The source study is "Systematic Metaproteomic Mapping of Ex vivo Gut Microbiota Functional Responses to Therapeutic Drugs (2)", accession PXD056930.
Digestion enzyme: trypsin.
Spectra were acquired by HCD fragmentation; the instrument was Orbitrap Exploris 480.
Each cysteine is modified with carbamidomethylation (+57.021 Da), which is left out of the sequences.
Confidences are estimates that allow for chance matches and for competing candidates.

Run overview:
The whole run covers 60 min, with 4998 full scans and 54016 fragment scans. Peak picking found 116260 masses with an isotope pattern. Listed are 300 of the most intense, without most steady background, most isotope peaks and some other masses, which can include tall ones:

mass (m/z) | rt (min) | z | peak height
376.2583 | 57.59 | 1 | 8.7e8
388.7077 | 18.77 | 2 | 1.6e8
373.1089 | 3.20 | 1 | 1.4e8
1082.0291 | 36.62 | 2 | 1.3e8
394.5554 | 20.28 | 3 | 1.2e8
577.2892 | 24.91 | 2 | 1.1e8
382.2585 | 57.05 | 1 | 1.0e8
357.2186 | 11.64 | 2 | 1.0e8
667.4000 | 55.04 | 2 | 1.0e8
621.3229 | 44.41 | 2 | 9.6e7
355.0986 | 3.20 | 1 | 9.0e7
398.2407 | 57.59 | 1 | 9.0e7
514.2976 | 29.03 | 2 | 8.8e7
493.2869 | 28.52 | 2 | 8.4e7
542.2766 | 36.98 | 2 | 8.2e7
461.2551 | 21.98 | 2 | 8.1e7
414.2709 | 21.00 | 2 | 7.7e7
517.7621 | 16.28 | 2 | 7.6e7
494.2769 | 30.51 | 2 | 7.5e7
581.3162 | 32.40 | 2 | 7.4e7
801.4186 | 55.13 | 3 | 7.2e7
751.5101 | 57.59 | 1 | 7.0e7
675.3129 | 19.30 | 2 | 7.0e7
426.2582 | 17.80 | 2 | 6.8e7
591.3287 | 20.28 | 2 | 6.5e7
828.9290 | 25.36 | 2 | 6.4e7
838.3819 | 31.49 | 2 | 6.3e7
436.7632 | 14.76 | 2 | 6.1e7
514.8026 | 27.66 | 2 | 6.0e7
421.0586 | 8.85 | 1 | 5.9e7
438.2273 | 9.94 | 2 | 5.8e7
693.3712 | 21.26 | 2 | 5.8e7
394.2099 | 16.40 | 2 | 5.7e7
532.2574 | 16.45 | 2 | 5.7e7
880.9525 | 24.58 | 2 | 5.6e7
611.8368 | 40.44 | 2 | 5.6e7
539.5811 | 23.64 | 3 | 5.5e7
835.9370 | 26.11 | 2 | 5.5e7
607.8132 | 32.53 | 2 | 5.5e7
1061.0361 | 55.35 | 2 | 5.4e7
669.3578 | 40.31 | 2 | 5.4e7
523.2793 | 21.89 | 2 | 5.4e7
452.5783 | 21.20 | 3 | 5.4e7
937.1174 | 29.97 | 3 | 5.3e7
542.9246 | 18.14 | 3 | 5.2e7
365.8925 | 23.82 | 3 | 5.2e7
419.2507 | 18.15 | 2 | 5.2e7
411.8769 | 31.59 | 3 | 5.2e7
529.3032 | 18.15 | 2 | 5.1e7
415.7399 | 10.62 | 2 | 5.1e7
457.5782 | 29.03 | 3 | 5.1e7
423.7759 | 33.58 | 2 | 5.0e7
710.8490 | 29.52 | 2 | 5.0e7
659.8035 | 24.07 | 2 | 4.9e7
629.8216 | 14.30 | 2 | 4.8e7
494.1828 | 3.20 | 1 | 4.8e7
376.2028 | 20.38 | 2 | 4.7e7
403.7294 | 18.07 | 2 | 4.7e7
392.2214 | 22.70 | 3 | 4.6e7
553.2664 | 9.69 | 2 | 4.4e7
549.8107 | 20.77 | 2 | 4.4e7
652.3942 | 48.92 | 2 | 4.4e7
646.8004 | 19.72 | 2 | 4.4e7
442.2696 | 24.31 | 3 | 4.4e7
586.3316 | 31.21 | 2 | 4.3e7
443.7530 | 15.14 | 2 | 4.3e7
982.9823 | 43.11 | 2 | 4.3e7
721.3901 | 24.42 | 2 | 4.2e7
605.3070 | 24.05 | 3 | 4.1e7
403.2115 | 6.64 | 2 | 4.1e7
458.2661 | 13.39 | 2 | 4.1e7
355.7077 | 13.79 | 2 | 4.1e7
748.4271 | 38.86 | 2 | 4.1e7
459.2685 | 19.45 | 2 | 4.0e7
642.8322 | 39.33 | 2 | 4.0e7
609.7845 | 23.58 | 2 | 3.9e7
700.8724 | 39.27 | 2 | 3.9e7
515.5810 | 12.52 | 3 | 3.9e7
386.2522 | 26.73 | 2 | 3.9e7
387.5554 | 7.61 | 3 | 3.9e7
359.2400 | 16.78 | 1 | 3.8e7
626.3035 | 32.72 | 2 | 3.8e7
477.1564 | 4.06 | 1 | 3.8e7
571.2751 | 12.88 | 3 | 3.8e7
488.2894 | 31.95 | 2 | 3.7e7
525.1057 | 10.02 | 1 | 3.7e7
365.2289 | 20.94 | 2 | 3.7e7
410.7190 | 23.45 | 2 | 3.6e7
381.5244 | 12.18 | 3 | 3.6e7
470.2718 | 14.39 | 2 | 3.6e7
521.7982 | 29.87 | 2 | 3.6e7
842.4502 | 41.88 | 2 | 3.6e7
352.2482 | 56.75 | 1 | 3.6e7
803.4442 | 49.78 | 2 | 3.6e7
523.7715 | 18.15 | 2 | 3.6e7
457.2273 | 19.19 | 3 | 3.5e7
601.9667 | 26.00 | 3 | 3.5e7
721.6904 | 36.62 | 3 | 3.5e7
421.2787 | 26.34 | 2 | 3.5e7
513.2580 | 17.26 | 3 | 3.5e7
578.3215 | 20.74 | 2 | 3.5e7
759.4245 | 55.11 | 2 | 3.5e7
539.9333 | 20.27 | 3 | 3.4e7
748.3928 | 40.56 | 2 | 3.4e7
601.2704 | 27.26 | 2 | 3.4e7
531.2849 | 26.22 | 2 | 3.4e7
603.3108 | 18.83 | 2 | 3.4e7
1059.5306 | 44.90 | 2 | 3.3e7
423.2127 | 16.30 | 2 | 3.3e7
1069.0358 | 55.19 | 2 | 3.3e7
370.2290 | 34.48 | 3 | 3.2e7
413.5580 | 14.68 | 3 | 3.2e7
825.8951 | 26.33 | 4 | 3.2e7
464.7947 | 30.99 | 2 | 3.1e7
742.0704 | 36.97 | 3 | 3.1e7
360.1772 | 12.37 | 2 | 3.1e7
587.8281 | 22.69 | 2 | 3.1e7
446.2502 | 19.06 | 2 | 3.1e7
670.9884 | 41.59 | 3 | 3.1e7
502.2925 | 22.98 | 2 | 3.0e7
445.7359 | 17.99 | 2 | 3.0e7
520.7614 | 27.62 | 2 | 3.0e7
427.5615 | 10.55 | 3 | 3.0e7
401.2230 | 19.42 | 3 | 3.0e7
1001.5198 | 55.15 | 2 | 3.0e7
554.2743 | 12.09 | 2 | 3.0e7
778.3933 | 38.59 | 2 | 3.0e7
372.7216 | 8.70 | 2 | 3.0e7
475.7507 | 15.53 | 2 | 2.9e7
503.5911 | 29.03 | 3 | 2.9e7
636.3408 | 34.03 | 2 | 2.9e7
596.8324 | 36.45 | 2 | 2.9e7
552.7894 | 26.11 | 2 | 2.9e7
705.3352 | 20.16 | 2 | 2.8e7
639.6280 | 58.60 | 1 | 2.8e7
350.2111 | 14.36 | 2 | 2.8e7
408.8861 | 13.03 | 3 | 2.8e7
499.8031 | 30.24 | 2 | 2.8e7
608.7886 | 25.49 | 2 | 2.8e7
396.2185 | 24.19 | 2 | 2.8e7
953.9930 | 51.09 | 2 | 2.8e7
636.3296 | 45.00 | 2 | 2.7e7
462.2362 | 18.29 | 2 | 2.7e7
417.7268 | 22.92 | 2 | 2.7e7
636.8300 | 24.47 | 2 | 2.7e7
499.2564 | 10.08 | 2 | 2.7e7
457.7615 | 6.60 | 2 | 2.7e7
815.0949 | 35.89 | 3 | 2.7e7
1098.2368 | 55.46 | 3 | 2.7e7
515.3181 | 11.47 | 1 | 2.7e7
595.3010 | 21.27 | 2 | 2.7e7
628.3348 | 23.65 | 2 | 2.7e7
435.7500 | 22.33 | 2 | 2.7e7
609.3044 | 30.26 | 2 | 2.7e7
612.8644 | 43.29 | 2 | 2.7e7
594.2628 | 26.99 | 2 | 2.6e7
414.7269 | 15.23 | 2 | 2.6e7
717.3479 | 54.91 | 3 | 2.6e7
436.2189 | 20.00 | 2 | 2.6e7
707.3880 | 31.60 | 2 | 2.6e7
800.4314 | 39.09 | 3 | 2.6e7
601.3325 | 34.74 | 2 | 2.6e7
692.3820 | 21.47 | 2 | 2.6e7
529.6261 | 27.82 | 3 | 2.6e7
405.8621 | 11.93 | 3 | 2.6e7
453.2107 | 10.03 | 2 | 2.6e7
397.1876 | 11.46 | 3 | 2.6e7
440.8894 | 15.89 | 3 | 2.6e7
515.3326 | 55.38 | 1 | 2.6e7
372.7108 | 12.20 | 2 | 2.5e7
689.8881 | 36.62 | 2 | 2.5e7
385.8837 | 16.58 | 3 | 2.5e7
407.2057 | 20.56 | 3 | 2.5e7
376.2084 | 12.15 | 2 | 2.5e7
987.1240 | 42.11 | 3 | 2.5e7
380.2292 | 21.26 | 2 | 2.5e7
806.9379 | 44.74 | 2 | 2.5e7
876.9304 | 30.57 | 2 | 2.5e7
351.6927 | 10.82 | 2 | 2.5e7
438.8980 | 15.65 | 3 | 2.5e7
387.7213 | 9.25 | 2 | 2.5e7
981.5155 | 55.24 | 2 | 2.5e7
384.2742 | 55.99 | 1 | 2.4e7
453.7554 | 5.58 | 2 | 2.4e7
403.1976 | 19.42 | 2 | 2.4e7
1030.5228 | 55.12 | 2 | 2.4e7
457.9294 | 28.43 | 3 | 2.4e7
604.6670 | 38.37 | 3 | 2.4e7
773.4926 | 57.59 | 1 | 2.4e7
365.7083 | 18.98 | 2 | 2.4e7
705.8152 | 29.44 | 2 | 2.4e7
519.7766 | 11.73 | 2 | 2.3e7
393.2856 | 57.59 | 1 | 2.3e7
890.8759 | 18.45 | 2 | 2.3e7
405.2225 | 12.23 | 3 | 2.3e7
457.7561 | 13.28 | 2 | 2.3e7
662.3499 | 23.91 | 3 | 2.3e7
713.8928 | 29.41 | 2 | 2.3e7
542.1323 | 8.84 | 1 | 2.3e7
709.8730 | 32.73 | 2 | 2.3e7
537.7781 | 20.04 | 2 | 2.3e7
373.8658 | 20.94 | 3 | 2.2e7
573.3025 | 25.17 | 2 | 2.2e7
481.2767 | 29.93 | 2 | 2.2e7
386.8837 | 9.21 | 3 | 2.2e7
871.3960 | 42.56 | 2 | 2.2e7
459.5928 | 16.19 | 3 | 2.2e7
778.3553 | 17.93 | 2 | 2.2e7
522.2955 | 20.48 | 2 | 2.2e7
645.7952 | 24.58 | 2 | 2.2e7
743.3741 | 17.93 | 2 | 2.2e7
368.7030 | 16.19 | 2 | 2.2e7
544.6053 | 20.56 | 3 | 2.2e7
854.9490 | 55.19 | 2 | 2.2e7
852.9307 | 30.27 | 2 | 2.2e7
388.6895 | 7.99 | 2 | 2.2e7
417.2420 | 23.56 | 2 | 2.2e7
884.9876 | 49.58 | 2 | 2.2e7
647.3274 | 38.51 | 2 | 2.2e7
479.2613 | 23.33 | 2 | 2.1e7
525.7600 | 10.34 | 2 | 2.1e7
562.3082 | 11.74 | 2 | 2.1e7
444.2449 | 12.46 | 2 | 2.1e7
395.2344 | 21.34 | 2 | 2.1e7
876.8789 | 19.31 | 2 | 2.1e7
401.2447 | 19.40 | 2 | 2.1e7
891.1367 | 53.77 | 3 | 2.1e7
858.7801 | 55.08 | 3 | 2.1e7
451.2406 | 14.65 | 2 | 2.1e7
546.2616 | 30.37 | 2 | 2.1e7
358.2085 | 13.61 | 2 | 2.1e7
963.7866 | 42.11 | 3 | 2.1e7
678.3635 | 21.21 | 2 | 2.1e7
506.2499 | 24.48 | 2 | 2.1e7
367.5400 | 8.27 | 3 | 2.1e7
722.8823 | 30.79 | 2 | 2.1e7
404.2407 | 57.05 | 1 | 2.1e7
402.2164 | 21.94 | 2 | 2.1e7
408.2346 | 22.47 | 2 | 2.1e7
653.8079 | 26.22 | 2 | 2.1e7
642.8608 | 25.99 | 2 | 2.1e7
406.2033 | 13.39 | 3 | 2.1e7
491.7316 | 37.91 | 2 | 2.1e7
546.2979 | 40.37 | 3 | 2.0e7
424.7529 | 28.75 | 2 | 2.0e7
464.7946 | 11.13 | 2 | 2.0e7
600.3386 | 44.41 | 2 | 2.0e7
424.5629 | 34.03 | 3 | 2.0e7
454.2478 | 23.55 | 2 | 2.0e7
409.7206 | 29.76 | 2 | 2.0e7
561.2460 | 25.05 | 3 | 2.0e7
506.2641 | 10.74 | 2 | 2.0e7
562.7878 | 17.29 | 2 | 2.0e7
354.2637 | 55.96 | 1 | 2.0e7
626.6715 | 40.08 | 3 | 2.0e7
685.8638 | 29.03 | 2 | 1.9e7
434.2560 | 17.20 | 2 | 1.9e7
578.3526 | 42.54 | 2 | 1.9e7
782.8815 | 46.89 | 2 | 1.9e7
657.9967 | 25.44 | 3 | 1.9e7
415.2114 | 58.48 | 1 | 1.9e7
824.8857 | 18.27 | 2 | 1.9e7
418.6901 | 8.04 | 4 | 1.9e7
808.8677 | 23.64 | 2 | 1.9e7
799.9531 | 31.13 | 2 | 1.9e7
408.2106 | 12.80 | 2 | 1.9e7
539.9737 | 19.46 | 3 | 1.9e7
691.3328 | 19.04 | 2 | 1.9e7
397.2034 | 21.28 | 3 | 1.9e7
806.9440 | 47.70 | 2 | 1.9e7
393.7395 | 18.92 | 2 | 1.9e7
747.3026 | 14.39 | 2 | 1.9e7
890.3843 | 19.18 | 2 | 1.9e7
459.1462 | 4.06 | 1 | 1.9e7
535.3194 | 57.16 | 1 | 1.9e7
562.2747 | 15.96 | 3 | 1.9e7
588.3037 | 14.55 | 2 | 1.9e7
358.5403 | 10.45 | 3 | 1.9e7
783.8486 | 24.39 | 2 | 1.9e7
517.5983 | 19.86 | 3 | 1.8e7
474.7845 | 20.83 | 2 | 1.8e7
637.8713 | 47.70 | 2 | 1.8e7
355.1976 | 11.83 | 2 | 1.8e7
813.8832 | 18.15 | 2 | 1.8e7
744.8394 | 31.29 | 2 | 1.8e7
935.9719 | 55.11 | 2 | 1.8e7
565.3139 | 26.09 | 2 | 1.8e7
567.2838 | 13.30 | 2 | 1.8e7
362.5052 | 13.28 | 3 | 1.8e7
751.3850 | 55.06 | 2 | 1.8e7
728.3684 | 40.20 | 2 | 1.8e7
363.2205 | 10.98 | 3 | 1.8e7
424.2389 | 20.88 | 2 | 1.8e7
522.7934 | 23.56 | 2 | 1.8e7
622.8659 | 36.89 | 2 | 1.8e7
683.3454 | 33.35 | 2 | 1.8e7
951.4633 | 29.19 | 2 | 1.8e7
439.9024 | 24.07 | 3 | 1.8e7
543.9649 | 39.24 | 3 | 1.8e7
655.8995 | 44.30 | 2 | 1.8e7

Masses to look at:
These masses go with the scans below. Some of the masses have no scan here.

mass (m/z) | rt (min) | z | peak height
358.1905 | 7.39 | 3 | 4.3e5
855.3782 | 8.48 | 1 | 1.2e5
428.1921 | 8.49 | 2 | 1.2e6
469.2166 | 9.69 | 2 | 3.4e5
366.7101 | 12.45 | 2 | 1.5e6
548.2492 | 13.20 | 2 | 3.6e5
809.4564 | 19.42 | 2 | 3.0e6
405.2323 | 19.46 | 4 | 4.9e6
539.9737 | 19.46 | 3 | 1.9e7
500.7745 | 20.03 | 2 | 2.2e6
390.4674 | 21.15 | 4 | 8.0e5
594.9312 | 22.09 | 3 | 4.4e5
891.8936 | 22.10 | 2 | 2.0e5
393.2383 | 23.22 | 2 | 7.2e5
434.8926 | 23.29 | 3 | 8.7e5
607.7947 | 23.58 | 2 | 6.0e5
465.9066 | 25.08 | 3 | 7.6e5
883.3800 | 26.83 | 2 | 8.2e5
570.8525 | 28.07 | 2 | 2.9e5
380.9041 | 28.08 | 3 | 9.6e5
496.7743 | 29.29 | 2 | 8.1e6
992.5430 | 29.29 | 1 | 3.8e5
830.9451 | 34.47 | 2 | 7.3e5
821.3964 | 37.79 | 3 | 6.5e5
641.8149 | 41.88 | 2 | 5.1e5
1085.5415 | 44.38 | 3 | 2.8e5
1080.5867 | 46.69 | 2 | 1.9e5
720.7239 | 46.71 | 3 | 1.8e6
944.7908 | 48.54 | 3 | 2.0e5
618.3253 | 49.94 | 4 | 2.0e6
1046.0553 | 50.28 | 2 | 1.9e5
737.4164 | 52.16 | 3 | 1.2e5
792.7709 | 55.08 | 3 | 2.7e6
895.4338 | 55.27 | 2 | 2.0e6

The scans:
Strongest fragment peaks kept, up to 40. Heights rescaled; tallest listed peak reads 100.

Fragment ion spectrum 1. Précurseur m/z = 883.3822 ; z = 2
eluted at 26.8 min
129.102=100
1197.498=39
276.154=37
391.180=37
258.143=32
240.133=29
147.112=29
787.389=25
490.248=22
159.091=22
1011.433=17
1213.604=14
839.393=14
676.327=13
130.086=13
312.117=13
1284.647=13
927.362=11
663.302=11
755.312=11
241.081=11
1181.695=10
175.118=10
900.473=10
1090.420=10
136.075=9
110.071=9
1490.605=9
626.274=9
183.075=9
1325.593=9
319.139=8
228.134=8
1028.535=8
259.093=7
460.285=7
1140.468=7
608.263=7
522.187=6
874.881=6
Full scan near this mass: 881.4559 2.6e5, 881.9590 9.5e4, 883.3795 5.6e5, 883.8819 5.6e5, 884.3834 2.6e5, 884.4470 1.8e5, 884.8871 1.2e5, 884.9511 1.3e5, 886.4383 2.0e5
Interpretation: (pyro)-QAEEKGEGDYWVDEK
Conf.: confident
Matched peaks:
y1 147.112
y2 276.154
y3 391.180
y4 490.248
y5 676.327
y6 839.393
y8 1011.433
y9 1140.468
y10 1197.498
y11 1325.593
y11(2+) 663.302
b2 183.075
b3 312.117
b6 626.274
b7 755.312
b9 927.362
b10 1090.420
b13 1490.605
y1-18 129.102
y1-17 130.086
y2-18 258.143
b6-18 608.263
int(EE-18) 241.081
int(EE) 259.093
immonium Y 136.075
immonium W 159.091

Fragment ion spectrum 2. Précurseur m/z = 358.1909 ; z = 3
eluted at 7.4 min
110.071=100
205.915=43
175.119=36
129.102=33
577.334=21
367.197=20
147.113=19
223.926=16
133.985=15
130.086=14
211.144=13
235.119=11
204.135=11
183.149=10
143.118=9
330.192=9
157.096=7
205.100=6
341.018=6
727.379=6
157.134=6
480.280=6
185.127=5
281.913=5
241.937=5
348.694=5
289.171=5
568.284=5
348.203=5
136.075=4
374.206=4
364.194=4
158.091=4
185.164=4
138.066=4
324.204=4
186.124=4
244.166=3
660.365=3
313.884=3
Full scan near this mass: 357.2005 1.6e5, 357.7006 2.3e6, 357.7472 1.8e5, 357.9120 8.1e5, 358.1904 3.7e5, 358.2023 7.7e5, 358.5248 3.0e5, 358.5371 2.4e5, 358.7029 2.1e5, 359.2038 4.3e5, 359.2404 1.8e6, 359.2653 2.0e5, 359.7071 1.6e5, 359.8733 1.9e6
Interpretation: TMISEAHKR
Conf.: probable
Matched peaks:
y1 175.119
y6 727.379
y6(2+) 364.194
y1-17 158.091
a2 205.100
immonium H 110.071

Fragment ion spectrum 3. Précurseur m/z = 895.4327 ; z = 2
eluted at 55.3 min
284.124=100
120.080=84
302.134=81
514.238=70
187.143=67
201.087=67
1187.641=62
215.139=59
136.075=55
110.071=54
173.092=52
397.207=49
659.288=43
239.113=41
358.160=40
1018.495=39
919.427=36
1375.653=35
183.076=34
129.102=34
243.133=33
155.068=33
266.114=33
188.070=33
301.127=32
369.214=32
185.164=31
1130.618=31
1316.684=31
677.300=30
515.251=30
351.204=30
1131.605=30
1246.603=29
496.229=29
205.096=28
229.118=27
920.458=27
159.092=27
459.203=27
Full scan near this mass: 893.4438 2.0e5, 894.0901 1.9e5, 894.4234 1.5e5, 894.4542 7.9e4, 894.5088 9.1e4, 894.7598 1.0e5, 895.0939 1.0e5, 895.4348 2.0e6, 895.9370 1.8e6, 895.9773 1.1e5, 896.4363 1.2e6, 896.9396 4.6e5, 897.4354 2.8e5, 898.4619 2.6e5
Interpretation: EATLEDIVELYHTAW
Conf.: confident
Matched peaks:
y1 205.096
y4 514.238
y5 677.300
y7 919.427
y8 1018.495
y10 1246.603
y11 1375.653
b2 201.087
b3 302.134
b6 659.288
y4-18 496.229
b2-18 183.076
b3-18 284.124
b4-18 397.207
a2 173.092
int(TL-28) 187.143
int(TL) 215.139
int(DI) 229.118
int(HT) 239.113
int(LE) 243.133
int(YH) 301.127
int(LED) 358.160
int(TLED) 459.203
immonium H 110.071
immonium Y 136.075
immonium W 159.092

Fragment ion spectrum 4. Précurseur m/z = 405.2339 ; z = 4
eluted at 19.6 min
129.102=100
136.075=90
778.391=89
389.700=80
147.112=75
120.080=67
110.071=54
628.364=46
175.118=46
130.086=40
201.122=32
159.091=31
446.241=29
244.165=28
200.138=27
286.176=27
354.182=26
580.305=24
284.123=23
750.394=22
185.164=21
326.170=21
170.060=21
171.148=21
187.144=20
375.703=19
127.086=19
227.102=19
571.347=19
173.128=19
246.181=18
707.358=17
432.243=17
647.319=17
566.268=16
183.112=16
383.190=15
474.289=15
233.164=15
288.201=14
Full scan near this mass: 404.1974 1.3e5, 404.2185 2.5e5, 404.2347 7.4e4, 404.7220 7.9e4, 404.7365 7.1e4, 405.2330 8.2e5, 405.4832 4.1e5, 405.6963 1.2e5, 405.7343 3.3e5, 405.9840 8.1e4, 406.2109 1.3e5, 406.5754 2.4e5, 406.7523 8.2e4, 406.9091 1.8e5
Interpretation: THRPTGGALVGPEVVK
Conf.: confident
Matched peaks:
y1 147.112
y2 246.181
y3(2+) 173.128
y4 474.289
y5 571.347
y5(2+) 286.176
y6 628.364
b7 707.358
b7(2+) 354.182
b8 778.391
b8(2+) 389.700
b9(2+) 446.241
y1-18 129.102
y1-17 130.086
a8 750.394
int(PE) 227.102
int(GPE) 284.123
int(PEV) 326.170
int(VGPE) 383.190
immonium H 110.071

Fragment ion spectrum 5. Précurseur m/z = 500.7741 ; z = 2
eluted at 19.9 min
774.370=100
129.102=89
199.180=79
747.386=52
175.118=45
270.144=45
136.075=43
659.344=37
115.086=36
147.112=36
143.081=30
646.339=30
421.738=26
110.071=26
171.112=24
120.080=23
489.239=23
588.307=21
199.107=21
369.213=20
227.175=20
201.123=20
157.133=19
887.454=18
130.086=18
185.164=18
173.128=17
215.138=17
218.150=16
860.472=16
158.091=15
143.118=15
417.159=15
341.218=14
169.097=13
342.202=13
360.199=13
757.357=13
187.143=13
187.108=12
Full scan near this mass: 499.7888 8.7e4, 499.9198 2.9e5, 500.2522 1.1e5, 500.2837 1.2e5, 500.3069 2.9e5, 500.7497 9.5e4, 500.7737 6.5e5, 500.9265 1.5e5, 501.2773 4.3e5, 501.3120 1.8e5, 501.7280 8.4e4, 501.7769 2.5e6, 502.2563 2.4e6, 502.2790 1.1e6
Interpretation: LLDAVEANR
Conf.: confident
Matched peaks:
y1 175.118
y3 360.199
y4 489.239
y5 588.307
y6 659.344
y7 774.370
y8 887.454
b2 227.175
b3 342.202
y1-17 158.091
a2 199.180

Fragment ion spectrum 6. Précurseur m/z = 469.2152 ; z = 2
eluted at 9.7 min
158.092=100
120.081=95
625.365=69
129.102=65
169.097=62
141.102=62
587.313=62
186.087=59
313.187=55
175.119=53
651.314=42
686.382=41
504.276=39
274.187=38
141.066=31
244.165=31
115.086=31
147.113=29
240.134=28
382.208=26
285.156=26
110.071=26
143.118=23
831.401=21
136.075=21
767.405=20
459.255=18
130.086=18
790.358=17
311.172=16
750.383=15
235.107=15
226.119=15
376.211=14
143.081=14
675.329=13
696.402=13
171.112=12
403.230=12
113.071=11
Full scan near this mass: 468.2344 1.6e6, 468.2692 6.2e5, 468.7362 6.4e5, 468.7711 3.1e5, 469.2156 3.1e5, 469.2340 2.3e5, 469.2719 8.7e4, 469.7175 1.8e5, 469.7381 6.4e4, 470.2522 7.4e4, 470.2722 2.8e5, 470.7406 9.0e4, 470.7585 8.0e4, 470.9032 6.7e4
Interpretation: FDESPTNK
Conf.: possible
Alternative assignments: FDDTNPTK, unlikely
The evidence is split between these peptides.
Matched peaks (top candidate):
y1 147.113
y4 459.255
y6 675.329
y7 790.358
y1-18 129.102
y1-17 130.086
a2 235.107
immonium F 120.081
Looks chimeric with: AAPAPAAAAPK, 2+, precursor 468.27. Ions: b2 143.081, b3 240.134, y2 244.165, b4 311.172, y7 625.365, y8 696.402

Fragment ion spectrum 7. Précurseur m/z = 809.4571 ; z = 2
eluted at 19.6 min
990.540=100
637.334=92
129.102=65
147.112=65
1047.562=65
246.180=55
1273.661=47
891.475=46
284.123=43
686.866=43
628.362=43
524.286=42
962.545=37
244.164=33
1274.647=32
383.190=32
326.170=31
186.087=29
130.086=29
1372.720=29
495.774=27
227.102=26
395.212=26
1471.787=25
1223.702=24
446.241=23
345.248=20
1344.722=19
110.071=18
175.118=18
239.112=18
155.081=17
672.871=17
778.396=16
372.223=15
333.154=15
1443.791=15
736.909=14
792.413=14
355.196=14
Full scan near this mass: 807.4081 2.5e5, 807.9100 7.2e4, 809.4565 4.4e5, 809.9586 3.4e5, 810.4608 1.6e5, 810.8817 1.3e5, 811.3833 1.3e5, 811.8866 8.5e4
The same neutral mass as scan 4, in a different charge state and at about the same time. Shared peaks include scan 4's b8, b9(2+), y1, y2 and y6.
Interpretation: THRPTGGALVGPEVVK
Conf.: confident
Matched peaks:
y1 147.112
y2 246.180
y3 345.248
y6 628.362
y13 1223.702
b2 239.112
b3 395.212
b8 778.396
b9 891.475
b9(2+) 446.241
b10 990.540
b10(2+) 495.774
b11 1047.562
b11(2+) 524.286
b13 1273.661
b13(2+) 637.334
b14 1372.720
b14(2+) 686.866
b15 1471.787
y1-18 129.102
y1-17 130.086
a10 962.545
a14 1344.722
a15 1443.791
int(GP) 155.081
int(GGA) 186.087
int(PE) 227.102
int(GPE) 284.123
int(PEV) 326.170
int(VGPE) 383.190
immonium H 110.071

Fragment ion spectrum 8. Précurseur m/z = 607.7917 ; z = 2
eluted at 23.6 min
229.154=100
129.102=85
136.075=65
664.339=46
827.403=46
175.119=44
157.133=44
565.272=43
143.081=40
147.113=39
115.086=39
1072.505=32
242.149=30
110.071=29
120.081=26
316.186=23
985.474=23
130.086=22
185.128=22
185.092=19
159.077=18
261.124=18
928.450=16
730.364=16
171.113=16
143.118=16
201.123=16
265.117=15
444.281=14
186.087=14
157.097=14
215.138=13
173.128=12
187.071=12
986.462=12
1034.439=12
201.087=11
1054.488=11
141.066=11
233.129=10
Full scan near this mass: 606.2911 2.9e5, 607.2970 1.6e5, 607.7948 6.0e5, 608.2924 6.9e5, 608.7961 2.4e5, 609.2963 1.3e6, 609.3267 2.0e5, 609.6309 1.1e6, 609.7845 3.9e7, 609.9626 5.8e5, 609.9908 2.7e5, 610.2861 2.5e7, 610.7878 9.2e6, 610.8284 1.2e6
Interpretation: AASGTYVFNER
Conf.: confident
Matched peaks:
y1 175.119
y4 565.272
y5 664.339
y6 827.403
y7 928.450
y8 985.474
y9 1072.505
b2 143.081
y9-18 1054.488
a2 115.086
immonium F 120.081
immonium Y 136.075

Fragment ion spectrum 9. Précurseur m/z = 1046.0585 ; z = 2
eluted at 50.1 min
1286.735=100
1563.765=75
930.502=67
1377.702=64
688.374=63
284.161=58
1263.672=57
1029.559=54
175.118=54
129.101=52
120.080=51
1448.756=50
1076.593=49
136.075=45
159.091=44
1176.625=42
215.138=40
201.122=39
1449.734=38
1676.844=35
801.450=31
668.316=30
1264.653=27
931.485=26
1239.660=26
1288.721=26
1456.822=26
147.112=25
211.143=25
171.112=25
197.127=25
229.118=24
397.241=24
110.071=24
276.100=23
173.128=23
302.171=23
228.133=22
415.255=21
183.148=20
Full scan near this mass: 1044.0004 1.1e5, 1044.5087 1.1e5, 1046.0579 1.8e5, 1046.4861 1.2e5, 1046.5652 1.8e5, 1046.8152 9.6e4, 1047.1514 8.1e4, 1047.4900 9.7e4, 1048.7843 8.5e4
Interpretation: ITSLLDANSFVEIGQGVTAR
Conf.: confident
Matched peaks:
y1 175.118
y7 688.374
y8 801.450
y9 930.502
y10 1029.559
y11 1176.625
y12 1263.672
y13 1377.702
y14 1448.756
y15 1563.765
y16 1676.844
b2 215.138
b3 302.171
b4 415.255
b2-18 197.127
b3-18 284.161
b4-18 397.241
int(IG) 171.112
int(SL-28) 173.128
int(SL) 201.122
int(LD) 229.118
immonium F 120.080

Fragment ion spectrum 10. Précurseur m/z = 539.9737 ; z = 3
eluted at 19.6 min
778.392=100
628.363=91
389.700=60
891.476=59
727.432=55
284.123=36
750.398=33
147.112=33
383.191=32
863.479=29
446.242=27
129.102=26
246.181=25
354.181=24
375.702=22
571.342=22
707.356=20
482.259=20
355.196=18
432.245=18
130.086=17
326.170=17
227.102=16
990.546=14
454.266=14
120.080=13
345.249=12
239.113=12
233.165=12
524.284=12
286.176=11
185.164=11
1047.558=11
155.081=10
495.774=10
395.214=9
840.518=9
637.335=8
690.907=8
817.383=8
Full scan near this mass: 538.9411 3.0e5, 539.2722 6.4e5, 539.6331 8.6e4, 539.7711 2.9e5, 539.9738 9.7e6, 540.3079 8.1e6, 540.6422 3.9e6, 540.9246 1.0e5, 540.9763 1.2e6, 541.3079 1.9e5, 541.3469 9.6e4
The same neutral mass as scan 7, at another charge and at about the same time. Shared peaks include scan 7's b10(2+), b11, b11(2+), b13(2+), y1, y2, y3 and y6.
Interpretation: THRPTGGALVGPEVVK
Conf.: confident
Matched peaks:
y1 147.112
y2 246.181
y3 345.249
y5 571.342
y5(2+) 286.176
y6 628.363
y7 727.432
y8 840.518
b2 239.113
b3 395.214
b7 707.356
b7(2+) 354.181
b8 778.392
b8(2+) 389.700
b9 891.476
b9(2+) 446.242
b10 990.546
b10(2+) 495.774
b11 1047.558
b11(2+) 524.284
b13(2+) 637.335
y1-18 129.102
y1-17 130.086
a8 750.398
a9 863.479
int(GP) 155.081
int(PE) 227.102
int(GPE) 284.123
int(PEV) 326.170
int(VGPE) 383.191

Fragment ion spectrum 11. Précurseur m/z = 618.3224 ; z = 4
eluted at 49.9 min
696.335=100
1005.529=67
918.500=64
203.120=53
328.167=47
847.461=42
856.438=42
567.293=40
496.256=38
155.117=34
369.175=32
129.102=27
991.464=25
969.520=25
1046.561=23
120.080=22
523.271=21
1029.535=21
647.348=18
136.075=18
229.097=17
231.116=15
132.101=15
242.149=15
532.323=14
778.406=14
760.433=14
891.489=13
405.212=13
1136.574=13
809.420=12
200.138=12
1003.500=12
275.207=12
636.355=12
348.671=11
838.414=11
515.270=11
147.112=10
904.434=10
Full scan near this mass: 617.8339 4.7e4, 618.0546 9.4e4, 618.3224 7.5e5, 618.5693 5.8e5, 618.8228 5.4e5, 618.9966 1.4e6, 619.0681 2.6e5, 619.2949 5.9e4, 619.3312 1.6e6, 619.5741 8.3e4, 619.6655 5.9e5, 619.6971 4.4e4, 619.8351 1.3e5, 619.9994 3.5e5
Interpretation: VGFDKVEIDPMGNVLGYIGHGPR
Conf.: possible
Matched peaks:
y5 523.271
y6 636.355
y8 856.438
y9 969.520
b9 1003.500
y17-17(2+) 904.434
a2 129.102
immonium F 120.080
immonium Y 136.075

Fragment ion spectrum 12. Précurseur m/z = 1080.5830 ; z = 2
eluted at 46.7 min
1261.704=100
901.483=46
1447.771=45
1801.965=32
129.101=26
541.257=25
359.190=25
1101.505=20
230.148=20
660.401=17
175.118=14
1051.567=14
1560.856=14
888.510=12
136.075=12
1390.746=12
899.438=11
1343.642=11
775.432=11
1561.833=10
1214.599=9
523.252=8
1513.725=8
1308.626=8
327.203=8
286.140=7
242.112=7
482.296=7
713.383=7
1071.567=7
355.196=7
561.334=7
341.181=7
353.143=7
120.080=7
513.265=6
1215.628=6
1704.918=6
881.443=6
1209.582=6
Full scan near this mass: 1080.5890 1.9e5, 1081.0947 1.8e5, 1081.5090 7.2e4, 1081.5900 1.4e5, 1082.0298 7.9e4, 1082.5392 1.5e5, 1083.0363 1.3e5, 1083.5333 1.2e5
Interpretation: TKEPGSLGEPLYLDVATTLR
Conf.: confident
Matched peaks:
y1 175.118
y5 561.334
y6 660.401
y7 775.432
y8 888.510
y9 1051.567
y11 1261.704
y12 1390.746
y13 1447.771
y14 1560.856
y16 1704.918
y17 1801.965
y17(2+) 901.483
b2 230.148
b3 359.190
b5 513.265
b7 713.383
b9 899.438
b3-18 341.181
b9-18 881.443
precursor-18(2+) 1071.567
int(PGS) 242.112
int(DVA) 286.140
int(KEP) 355.196
int(PGSLGE) 541.257
immonium Y 136.075

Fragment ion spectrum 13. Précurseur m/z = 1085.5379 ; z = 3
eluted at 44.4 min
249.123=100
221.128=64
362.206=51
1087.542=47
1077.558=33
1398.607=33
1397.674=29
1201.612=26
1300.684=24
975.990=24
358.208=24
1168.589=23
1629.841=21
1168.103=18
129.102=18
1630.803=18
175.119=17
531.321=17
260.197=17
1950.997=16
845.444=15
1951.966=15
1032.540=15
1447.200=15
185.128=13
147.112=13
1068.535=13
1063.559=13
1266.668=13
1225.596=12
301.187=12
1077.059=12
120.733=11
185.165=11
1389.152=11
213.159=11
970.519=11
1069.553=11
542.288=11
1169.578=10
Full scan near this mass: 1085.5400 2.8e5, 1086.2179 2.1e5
Interpretation: TFIVTNEDGSETPRVDSIETPDDYTLVIK
Conf.: probable
Matched peaks:
y1 147.112
y2 260.197
y9 1063.559
y22(2+) 1225.596
y25(2+) 1397.674
y26(2+) 1447.200
b2 249.123
b3 362.206
y1-18 129.102
y15-18(2+) 845.444
y19-17(2+) 1087.542
y25-17(2+) 1389.152
a2 221.128
int(IV-28) 185.165
int(IV) 213.159

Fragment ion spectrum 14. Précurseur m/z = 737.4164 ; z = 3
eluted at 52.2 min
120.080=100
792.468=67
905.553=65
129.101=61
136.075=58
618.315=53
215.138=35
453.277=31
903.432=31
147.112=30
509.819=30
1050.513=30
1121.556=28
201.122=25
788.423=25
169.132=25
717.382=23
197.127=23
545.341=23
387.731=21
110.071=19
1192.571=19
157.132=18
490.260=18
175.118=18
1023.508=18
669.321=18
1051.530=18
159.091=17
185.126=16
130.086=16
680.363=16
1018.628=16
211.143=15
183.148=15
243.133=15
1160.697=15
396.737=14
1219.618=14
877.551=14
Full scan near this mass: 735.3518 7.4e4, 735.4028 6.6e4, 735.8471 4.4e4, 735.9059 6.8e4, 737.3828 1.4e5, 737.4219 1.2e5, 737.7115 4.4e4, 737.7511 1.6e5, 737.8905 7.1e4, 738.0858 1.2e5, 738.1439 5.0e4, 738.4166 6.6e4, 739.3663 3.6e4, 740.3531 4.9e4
Interpretation: IRVPPATGLLAAFDAVGANTQK
Conf.: probable
Matched peaks:
y1 147.112
y4 490.260
y6 618.315
y7 717.382
y8 788.423
y9 903.432
y10 1050.513
y11 1121.556
y12 1192.571
b8 792.468
b8(2+) 396.737
b9 905.553
b9(2+) 453.277
b10 1018.628
b10(2+) 509.819
b11(2+) 545.341
b12 1160.697
y1-18 129.101
y1-17 130.086
b8-18(2+) 387.731
a9 877.551
int(LA-28) 157.132
int(VP-28) 169.132
int(LA) 185.126
int(VP) 197.127
immonium F 120.080

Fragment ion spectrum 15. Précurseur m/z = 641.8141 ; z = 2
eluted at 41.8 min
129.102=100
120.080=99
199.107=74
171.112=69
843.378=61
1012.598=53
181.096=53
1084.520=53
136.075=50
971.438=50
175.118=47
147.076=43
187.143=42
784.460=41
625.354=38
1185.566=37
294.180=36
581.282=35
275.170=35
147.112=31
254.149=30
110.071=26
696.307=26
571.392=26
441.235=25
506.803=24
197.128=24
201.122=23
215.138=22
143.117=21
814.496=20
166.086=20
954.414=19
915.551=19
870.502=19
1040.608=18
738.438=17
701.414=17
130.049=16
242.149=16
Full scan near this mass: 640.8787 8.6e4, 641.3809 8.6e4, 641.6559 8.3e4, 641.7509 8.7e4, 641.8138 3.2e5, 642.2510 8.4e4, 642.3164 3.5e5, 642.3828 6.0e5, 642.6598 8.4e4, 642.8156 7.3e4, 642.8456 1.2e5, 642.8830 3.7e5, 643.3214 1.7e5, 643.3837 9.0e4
Interpretation: PTLQFDFVCR
Conf.: confident
Matched peaks:
y1 175.118
y4 581.282
y5 696.307
y6 843.378
y7 971.438
y8 1084.520
y9 1185.566
b2 199.107
y7-17 954.414
b2-18 181.096
b3-18 294.180
a2 171.112
int(TL-28) 187.143
int(TL-18) 197.128
int(TL) 215.138
int(LQ) 242.149
immonium F 120.080

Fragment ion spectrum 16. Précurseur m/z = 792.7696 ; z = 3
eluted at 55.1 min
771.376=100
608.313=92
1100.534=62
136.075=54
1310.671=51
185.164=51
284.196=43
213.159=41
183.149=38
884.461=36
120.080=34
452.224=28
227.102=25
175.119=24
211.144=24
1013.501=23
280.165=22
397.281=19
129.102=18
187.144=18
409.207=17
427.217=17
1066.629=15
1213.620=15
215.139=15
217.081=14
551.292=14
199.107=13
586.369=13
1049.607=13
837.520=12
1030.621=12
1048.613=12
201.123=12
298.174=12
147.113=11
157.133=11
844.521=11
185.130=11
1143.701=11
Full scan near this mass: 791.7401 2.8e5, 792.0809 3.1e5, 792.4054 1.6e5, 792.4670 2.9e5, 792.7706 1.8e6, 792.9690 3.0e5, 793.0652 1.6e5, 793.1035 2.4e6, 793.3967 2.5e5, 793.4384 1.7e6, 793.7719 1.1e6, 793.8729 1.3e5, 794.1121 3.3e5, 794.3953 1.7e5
Interpretation: VIALVNNLGATPLSELYGVYNR
Conf.: confident
Matched peaks:
y1 175.119
y3 452.224
y4 551.292
y5 608.313
y6 771.376
y7 884.461
y8 1013.501
y9 1100.534
y10 1213.620
y11 1310.671
b2 213.159
b3 284.196
b4 397.281
b8 837.520
b11 1066.629
b11-18 1048.613
a2 185.164
int(PL-28) 183.149
int(TP) 199.107
int(LS) 201.123
int(PL) 211.144
int(SE) 217.081
int(PLS-18) 280.165
int(PLS) 298.174
int(PLSE) 427.217
immonium Y 136.075
b11-18+i 1049.607

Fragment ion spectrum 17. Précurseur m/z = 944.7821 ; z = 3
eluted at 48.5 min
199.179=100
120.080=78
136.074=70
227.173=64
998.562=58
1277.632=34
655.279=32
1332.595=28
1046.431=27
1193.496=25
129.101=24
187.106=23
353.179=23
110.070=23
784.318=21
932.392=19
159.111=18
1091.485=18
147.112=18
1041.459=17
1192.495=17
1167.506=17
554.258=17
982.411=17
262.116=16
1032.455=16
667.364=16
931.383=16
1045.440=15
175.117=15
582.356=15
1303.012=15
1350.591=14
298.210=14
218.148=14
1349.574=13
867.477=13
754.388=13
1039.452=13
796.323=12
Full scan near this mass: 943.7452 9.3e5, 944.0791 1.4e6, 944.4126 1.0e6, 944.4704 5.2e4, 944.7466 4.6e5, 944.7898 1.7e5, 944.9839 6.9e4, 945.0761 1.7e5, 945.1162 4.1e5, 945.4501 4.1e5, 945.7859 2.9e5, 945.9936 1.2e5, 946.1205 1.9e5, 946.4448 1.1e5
Interpretation: VSPNDHANFGQSTNDSYPTAFHLSLI
Conf.: possible
Matched peaks:
y5 582.356
y9 998.562
b2 187.106
b10 1039.452
b11 1167.506
y2-18 227.173
b15-17(2+) 784.318
a2 159.111
immonium H 110.070
immonium F 120.080
immonium Y 136.074

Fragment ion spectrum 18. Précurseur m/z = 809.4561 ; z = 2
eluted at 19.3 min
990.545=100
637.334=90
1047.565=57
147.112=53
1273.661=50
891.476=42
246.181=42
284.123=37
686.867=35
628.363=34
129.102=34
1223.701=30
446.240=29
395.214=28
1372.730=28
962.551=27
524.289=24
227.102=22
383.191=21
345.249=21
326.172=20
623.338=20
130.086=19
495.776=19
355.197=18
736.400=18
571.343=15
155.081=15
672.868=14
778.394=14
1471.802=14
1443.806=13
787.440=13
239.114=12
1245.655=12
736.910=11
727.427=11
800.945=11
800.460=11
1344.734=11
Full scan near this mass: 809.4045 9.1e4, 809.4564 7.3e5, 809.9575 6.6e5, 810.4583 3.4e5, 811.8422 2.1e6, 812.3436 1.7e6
The same neutral mass as scan 10, in a different charge state and at about the same time. Recurring here: that scan's b11(2+), b13(2+), y1, y2, y3, y5, y6 and y7.
Interpretation: THRPTGGALVGPEVVK
Conf.: confident
Matched peaks:
y1 147.112
y2 246.181
y3 345.249
y5 571.343
y6 628.363
y7 727.427
y13 1223.701
b2 239.114
b3 395.214
b8 778.394
b9 891.476
b9(2+) 446.240
b10 990.545
b10(2+) 495.776
b11 1047.565
b11(2+) 524.289
b13 1273.661
b13(2+) 637.334
b14 1372.730
b14(2+) 686.867
b15 1471.802
b15(2+) 736.400
y1-18 129.102
y1-17 130.086
a10 962.551
a14 1344.734
a15 1443.806
precursor-17(2+) 800.945
int(GP) 155.081
int(PE) 227.102
int(GPE) 284.123
int(PEV) 326.172
int(VGPE) 383.191

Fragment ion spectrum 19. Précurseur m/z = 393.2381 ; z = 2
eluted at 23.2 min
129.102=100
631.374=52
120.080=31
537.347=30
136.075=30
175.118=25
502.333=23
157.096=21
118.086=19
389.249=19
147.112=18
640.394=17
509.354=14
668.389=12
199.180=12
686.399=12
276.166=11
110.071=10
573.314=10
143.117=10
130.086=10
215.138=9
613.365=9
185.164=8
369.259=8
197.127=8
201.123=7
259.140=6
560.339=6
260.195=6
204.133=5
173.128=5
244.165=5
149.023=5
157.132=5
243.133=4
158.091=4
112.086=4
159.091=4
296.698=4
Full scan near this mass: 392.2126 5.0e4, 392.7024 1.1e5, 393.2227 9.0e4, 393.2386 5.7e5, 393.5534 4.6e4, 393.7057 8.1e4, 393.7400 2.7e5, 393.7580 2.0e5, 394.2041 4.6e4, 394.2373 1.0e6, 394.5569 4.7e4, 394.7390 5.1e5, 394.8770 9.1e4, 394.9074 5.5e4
Interpretation: VLRPAMV
Conf.: confident
Matched peaks:
y1 118.086
y5 573.314
y6 686.399
b3 369.259
b5 537.347
b6 668.389
a2 185.164
a5 509.354
a6 640.394
immonium R-17 112.086

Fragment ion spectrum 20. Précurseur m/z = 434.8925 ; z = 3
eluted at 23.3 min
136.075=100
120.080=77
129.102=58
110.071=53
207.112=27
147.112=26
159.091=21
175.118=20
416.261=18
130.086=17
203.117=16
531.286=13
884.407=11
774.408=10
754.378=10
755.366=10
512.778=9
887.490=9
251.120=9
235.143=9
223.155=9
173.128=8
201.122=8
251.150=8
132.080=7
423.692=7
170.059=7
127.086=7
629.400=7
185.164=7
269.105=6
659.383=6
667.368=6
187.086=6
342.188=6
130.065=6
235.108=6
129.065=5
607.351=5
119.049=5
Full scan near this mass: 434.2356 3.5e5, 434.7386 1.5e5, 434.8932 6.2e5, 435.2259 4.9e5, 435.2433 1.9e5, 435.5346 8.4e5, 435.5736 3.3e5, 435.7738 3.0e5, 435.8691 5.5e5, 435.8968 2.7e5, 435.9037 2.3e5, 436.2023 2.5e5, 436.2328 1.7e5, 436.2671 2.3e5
Interpretation: FMHLDKDGAIR
Conf.: confident
Matched peaks:
y1 175.118
y4 416.261
y5 531.286
y6 659.383
y7 774.408
y8 887.490
y9(2+) 512.778
y9(3+) 342.188
a2 251.120
immonium H 110.071
immonium F 120.080

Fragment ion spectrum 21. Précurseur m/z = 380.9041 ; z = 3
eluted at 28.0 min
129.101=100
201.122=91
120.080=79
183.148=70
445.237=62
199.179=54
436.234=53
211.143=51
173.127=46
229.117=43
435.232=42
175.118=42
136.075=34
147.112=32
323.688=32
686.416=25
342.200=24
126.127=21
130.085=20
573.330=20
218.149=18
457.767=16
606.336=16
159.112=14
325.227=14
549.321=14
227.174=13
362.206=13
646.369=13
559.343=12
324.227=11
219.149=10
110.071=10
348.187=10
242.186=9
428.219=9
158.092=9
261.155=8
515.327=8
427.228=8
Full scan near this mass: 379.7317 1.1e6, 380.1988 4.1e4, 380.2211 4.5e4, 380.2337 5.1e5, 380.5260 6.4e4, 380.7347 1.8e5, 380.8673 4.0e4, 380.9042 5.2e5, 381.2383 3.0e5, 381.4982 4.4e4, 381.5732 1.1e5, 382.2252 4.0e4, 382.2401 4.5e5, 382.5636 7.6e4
Interpretation: LIDILKPSNK
Conf.: confident
Matched peaks:
y1 147.112
y2 261.155
y3 348.187
y4 445.237
y5 573.330
y6 686.416
y8(2+) 457.767
b2 227.174
b3 342.200
y1-18 129.101
y1-17 130.085
y4-18 427.228
a2 199.179

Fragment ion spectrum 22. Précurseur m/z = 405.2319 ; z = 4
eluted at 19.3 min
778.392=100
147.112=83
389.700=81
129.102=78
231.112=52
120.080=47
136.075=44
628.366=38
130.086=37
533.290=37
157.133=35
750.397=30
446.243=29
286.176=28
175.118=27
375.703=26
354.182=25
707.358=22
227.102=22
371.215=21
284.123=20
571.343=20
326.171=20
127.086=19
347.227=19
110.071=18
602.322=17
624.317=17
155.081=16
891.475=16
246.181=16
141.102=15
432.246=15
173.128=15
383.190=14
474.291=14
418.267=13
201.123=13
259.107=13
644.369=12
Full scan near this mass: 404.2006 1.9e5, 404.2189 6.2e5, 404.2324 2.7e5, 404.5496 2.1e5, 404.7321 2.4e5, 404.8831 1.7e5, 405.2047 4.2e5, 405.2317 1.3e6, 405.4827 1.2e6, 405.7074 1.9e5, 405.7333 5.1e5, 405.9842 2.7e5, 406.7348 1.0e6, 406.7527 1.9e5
Same neutral mass as scan 10, in a different charge state and at about the same time. The peaks in common include that scan's b8(2+), b9, b9(2+), y1, y2, y5, y5(2+) and y6.
Interpretation: THRPTGGALVGPEVVK
Conf.: confident
Matched peaks:
y1 147.112
y2 246.181
y3(2+) 173.128
y4 474.291
y5 571.343
y5(2+) 286.176
y6 628.366
b7 707.358
b7(2+) 354.182
b8 778.392
b8(2+) 389.700
b9 891.475
b9(2+) 446.243
y1-18 129.102
y1-17 130.086
a8 750.397
int(GP-28) 127.086
int(GP) 155.081
int(PE) 227.102
int(GPE) 284.123
int(PEV) 326.171
int(VGPE) 383.190
immonium H 110.071

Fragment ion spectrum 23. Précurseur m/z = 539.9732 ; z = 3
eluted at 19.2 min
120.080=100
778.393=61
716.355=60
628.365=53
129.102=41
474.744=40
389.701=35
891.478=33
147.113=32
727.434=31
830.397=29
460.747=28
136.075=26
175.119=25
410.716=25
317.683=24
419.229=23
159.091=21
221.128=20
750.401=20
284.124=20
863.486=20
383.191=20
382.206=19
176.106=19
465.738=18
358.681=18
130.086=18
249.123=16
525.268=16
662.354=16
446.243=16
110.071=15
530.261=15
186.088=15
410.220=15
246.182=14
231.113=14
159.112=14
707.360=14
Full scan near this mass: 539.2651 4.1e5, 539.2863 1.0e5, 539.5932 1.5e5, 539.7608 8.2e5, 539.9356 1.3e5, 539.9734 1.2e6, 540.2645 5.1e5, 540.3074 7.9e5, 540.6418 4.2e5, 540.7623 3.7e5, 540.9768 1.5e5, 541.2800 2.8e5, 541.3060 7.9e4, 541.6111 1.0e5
Same neutral mass as scan 18, at another charge and at about the same time. The peaks in common include scan 18's b8, b9, b9(2+), y1, y2, y6 and y7.
Interpretation: THRPTGGALVGPEVVK
Conf.: probable
Matched peaks:
y1 147.113
y2 246.182
y6 628.365
y7 727.434
b7 707.360
b8 778.393
b8(2+) 389.701
b9 891.478
b9(2+) 446.243
y1-18 129.102
y1-17 130.086
a8 750.401
a9 863.486
int(GGA) 186.088
int(GPE) 284.124
int(VGPE) 383.191
immonium H 110.071

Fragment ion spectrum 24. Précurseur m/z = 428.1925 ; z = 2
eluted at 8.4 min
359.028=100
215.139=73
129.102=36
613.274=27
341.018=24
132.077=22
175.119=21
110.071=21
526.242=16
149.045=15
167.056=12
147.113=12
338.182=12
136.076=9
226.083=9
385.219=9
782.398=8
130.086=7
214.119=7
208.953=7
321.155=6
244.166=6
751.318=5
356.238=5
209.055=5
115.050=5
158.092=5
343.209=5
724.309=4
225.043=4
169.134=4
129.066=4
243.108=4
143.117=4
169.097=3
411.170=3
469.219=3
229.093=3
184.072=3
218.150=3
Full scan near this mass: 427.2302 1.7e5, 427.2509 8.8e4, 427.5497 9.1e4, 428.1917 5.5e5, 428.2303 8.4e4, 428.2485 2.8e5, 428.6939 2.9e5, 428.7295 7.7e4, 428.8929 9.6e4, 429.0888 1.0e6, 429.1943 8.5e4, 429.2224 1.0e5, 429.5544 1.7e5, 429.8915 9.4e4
Interpretation: NQSGMYR
Conf.: confident
Matched peaks:
y1 175.119
y2 338.182
y3 469.219
y4 526.242
y5 613.274
b2 243.108
y1-17 158.092
y2-17 321.155
y6-17 724.309
b2-17 226.083
immonium Y 136.076

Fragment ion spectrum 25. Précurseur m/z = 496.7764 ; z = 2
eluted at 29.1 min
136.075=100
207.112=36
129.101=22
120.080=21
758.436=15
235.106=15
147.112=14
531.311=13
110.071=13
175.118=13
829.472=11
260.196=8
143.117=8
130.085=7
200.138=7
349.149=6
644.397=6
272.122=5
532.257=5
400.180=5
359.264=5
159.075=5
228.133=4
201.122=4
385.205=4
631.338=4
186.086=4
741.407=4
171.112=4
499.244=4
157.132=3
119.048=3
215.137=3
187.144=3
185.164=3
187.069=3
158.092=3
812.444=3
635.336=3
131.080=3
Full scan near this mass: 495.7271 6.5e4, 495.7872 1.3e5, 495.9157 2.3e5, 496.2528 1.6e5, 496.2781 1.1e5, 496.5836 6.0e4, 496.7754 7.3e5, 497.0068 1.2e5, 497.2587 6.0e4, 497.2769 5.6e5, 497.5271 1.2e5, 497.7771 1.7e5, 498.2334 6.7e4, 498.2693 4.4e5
Interpretation: YANIGDVIK
Conf.: confident
Matched peaks:
y1 147.112
y2 260.196
y3 359.264
y5 531.311
y6 644.397
y7 758.436
y8 829.472
b2 235.106
b3 349.149
y1-18 129.101
y1-17 130.085
y7-17 741.407
y8-17 812.444
a2 207.112
int(IG-28) 143.117
int(AN-28) 158.092
int(IG) 171.112
int(AN) 186.086
int(NI-28) 200.138
int(NI) 228.133
int(GDV) 272.122
int(IGDV) 385.205
int(NIGD) 400.180
immonium Y 136.075

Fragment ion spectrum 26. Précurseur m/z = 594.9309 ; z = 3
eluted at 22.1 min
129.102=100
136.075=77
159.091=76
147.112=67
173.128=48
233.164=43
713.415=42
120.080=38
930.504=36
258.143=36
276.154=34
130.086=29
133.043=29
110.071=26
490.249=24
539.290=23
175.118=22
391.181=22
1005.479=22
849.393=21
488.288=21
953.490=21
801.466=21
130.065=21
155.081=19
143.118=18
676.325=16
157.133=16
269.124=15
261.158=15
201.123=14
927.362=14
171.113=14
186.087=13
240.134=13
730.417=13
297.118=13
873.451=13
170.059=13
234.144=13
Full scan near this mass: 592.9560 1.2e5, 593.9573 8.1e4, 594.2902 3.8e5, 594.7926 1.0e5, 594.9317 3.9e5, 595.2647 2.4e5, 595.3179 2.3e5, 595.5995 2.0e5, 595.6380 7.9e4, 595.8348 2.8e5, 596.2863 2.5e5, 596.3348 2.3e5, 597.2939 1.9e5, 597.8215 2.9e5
Compared with scan 1, this peptide measures about 17.02 Da heavier. Shared peaks include that scan's y1, y2, y3, y4 and y5.
Interpretation: QAEEKGEGDYWVDEK
Conf.: probable
Matched peaks:
y1 147.112
y2 276.154
y3 391.181
y4 490.249
y5 676.325
y1-18 129.102
y1-17 130.086
y2-18 258.143
b9-17 927.362
immonium Y 136.075
immonium W 159.091

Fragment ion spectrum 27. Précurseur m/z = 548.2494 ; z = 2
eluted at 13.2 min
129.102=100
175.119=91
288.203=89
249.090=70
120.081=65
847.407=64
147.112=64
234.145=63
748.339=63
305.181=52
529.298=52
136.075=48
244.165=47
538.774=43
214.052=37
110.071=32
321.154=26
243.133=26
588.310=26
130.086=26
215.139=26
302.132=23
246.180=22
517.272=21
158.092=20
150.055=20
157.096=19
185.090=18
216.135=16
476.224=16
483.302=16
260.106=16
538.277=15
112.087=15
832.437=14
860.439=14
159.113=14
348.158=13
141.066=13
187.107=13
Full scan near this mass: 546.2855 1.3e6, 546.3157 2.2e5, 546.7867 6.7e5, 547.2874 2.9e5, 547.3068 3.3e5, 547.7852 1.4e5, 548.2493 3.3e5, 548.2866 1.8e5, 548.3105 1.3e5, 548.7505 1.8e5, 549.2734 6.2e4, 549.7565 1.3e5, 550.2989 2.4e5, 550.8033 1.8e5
Interpretation: TM(ox)VCAGGDIR
Conf.: confident
Matched peaks:
y1 175.119
y2 288.203
y5 517.272
y6 588.310
y7 748.339
y8 847.407
b2 249.090
b3 348.158
y1-17 158.092
b2-64 185.090
immonium R-17 112.087

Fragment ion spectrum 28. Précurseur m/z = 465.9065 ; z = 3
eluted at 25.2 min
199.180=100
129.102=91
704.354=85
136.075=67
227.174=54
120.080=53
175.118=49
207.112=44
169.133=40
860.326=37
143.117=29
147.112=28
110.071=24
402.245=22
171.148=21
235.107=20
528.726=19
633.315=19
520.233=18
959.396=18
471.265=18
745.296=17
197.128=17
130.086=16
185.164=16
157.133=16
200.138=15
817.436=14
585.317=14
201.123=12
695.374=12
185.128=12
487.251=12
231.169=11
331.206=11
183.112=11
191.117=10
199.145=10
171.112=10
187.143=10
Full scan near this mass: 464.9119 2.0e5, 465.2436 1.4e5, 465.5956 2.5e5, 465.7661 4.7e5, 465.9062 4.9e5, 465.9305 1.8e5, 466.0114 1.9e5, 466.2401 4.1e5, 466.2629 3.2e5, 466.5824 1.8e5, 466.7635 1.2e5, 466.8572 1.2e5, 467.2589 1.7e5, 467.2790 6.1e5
Interpretation: ILLPVDGSEHCR
Conf.: confident
Matched peaks:
y1 175.118
y6 745.296
y7 860.326
y8 959.396
y9(2+) 528.726
b2 227.174
a2 199.180
immonium H 110.071

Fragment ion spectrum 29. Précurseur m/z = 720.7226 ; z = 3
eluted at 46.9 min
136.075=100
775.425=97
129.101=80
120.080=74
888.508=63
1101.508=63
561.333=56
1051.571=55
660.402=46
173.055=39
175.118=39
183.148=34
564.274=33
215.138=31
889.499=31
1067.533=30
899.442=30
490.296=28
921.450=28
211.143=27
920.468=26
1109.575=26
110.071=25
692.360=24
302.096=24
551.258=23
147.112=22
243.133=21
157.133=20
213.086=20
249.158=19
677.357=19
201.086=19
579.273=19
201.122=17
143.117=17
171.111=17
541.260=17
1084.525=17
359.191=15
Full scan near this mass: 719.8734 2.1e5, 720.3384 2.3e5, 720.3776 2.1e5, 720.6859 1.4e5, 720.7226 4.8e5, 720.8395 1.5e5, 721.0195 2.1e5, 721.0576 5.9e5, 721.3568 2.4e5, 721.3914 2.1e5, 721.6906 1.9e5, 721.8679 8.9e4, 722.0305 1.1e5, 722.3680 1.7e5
The same neutral mass as scan 12, at another charge and at about the same time. Shared peaks include scan 12's b3, b9, y1, y5, y6, y7, y8 and y9.
Interpretation: TKEPGSLGEPLYLDVATTLR
Conf.: probable
Matched peaks:
y1 175.118
y4 490.296
y5 561.333
y6 660.402
y7 775.425
y8 888.508
y9 1051.571
b3 359.191
b9 899.442
b11 1109.575
int(PGSLGE) 541.260
immonium Y 136.075
Looks chimeric with: GDEAFDIIMETAK, 2+, precursor 720.34. Ions: y1 147.112, b2 173.055, b3 302.096, y5 579.273, y6 692.360, y8 920.468, y9 1067.533

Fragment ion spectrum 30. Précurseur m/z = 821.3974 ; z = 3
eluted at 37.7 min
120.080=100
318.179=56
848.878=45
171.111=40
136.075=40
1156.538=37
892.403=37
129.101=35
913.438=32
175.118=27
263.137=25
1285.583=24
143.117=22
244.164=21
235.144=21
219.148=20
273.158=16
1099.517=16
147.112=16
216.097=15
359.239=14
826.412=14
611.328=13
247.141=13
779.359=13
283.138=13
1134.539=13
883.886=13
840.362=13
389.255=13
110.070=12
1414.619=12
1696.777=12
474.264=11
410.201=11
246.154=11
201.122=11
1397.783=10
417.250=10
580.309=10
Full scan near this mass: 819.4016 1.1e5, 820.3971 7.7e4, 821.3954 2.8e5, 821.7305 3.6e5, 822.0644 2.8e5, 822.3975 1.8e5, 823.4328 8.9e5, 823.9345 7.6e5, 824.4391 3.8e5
Interpretation: VAFVYVSPANEEGWSSQHDIAR
Conf.: confident
Matched peaks:
y1 175.118
y2 246.154
y3 359.239
y4 474.264
y5 611.328
y7 826.412
y8 913.438
y9 1099.517
y10 1156.538
y11 1285.583
y12 1414.619
y15 1696.777
y15(2+) 848.878
y16(2+) 892.403
b2 171.111
b3 318.179
b4 417.250
b5 580.309
y15-17(2+) 840.362
y16-17(2+) 883.886
a2 143.117
int(SQ) 216.097
int(FV-28) 219.148
int(VY-28) 235.144
int(FV) 247.141
int(VY) 263.137
int(PAN) 283.138
int(FVY) 410.201
immonium H 110.070
immonium F 120.080
immonium Y 136.075

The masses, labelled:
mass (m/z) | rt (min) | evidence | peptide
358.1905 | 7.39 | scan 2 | TMISEAHKR
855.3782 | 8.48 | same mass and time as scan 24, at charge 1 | NQSGMYR
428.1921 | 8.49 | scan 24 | NQSGMYR
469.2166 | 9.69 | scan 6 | FDESPTNK (uncertain)
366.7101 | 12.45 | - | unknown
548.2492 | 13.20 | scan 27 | TM(ox)VCAGGDIR
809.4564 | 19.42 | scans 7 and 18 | THRPTGGALVGPEVVK
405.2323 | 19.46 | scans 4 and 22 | THRPTGGALVGPEVVK
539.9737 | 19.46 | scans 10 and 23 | THRPTGGALVGPEVVK
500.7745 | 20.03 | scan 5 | LLDAVEANR
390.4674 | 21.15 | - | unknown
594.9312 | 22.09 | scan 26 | QAEEKGEGDYWVDEK
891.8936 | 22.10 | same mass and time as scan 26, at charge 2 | QAEEKGEGDYWVDEK
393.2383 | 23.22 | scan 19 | VLRPAMV
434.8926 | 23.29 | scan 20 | FMHLDKDGAIR
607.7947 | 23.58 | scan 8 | AASGTYVFNER
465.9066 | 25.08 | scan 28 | ILLPVDGSEHCR
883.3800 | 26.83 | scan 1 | (pyro)-QAEEKGEGDYWVDEK
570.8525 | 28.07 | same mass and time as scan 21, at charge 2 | LIDILKPSNK
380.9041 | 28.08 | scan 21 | LIDILKPSNK
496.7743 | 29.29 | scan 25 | YANIGDVIK
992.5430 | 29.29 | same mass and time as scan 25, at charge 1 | YANIGDVIK
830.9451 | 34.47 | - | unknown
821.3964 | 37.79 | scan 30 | VAFVYVSPANEEGWSSQHDIAR
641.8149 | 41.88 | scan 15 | PTLQFDFVCR
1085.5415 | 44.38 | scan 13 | TFIVTNEDGSETPRVDSIETPDDYTLVIK
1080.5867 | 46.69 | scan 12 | TKEPGSLGEPLYLDVATTLR
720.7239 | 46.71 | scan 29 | TKEPGSLGEPLYLDVATTLR
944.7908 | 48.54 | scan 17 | VSPNDHANFGQSTNDSYPTAFHLSLI (uncertain)
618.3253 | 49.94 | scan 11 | VGFDKVEIDPMGNVLGYIGHGPR (uncertain)
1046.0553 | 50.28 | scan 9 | ITSLLDANSFVEIGQGVTAR
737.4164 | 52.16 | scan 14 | IRVPPATGLLAAFDAVGANTQK
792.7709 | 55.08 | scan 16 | VIALVNNLGATPLSELYGVYNR
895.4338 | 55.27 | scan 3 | EATLEDIVELYHTAW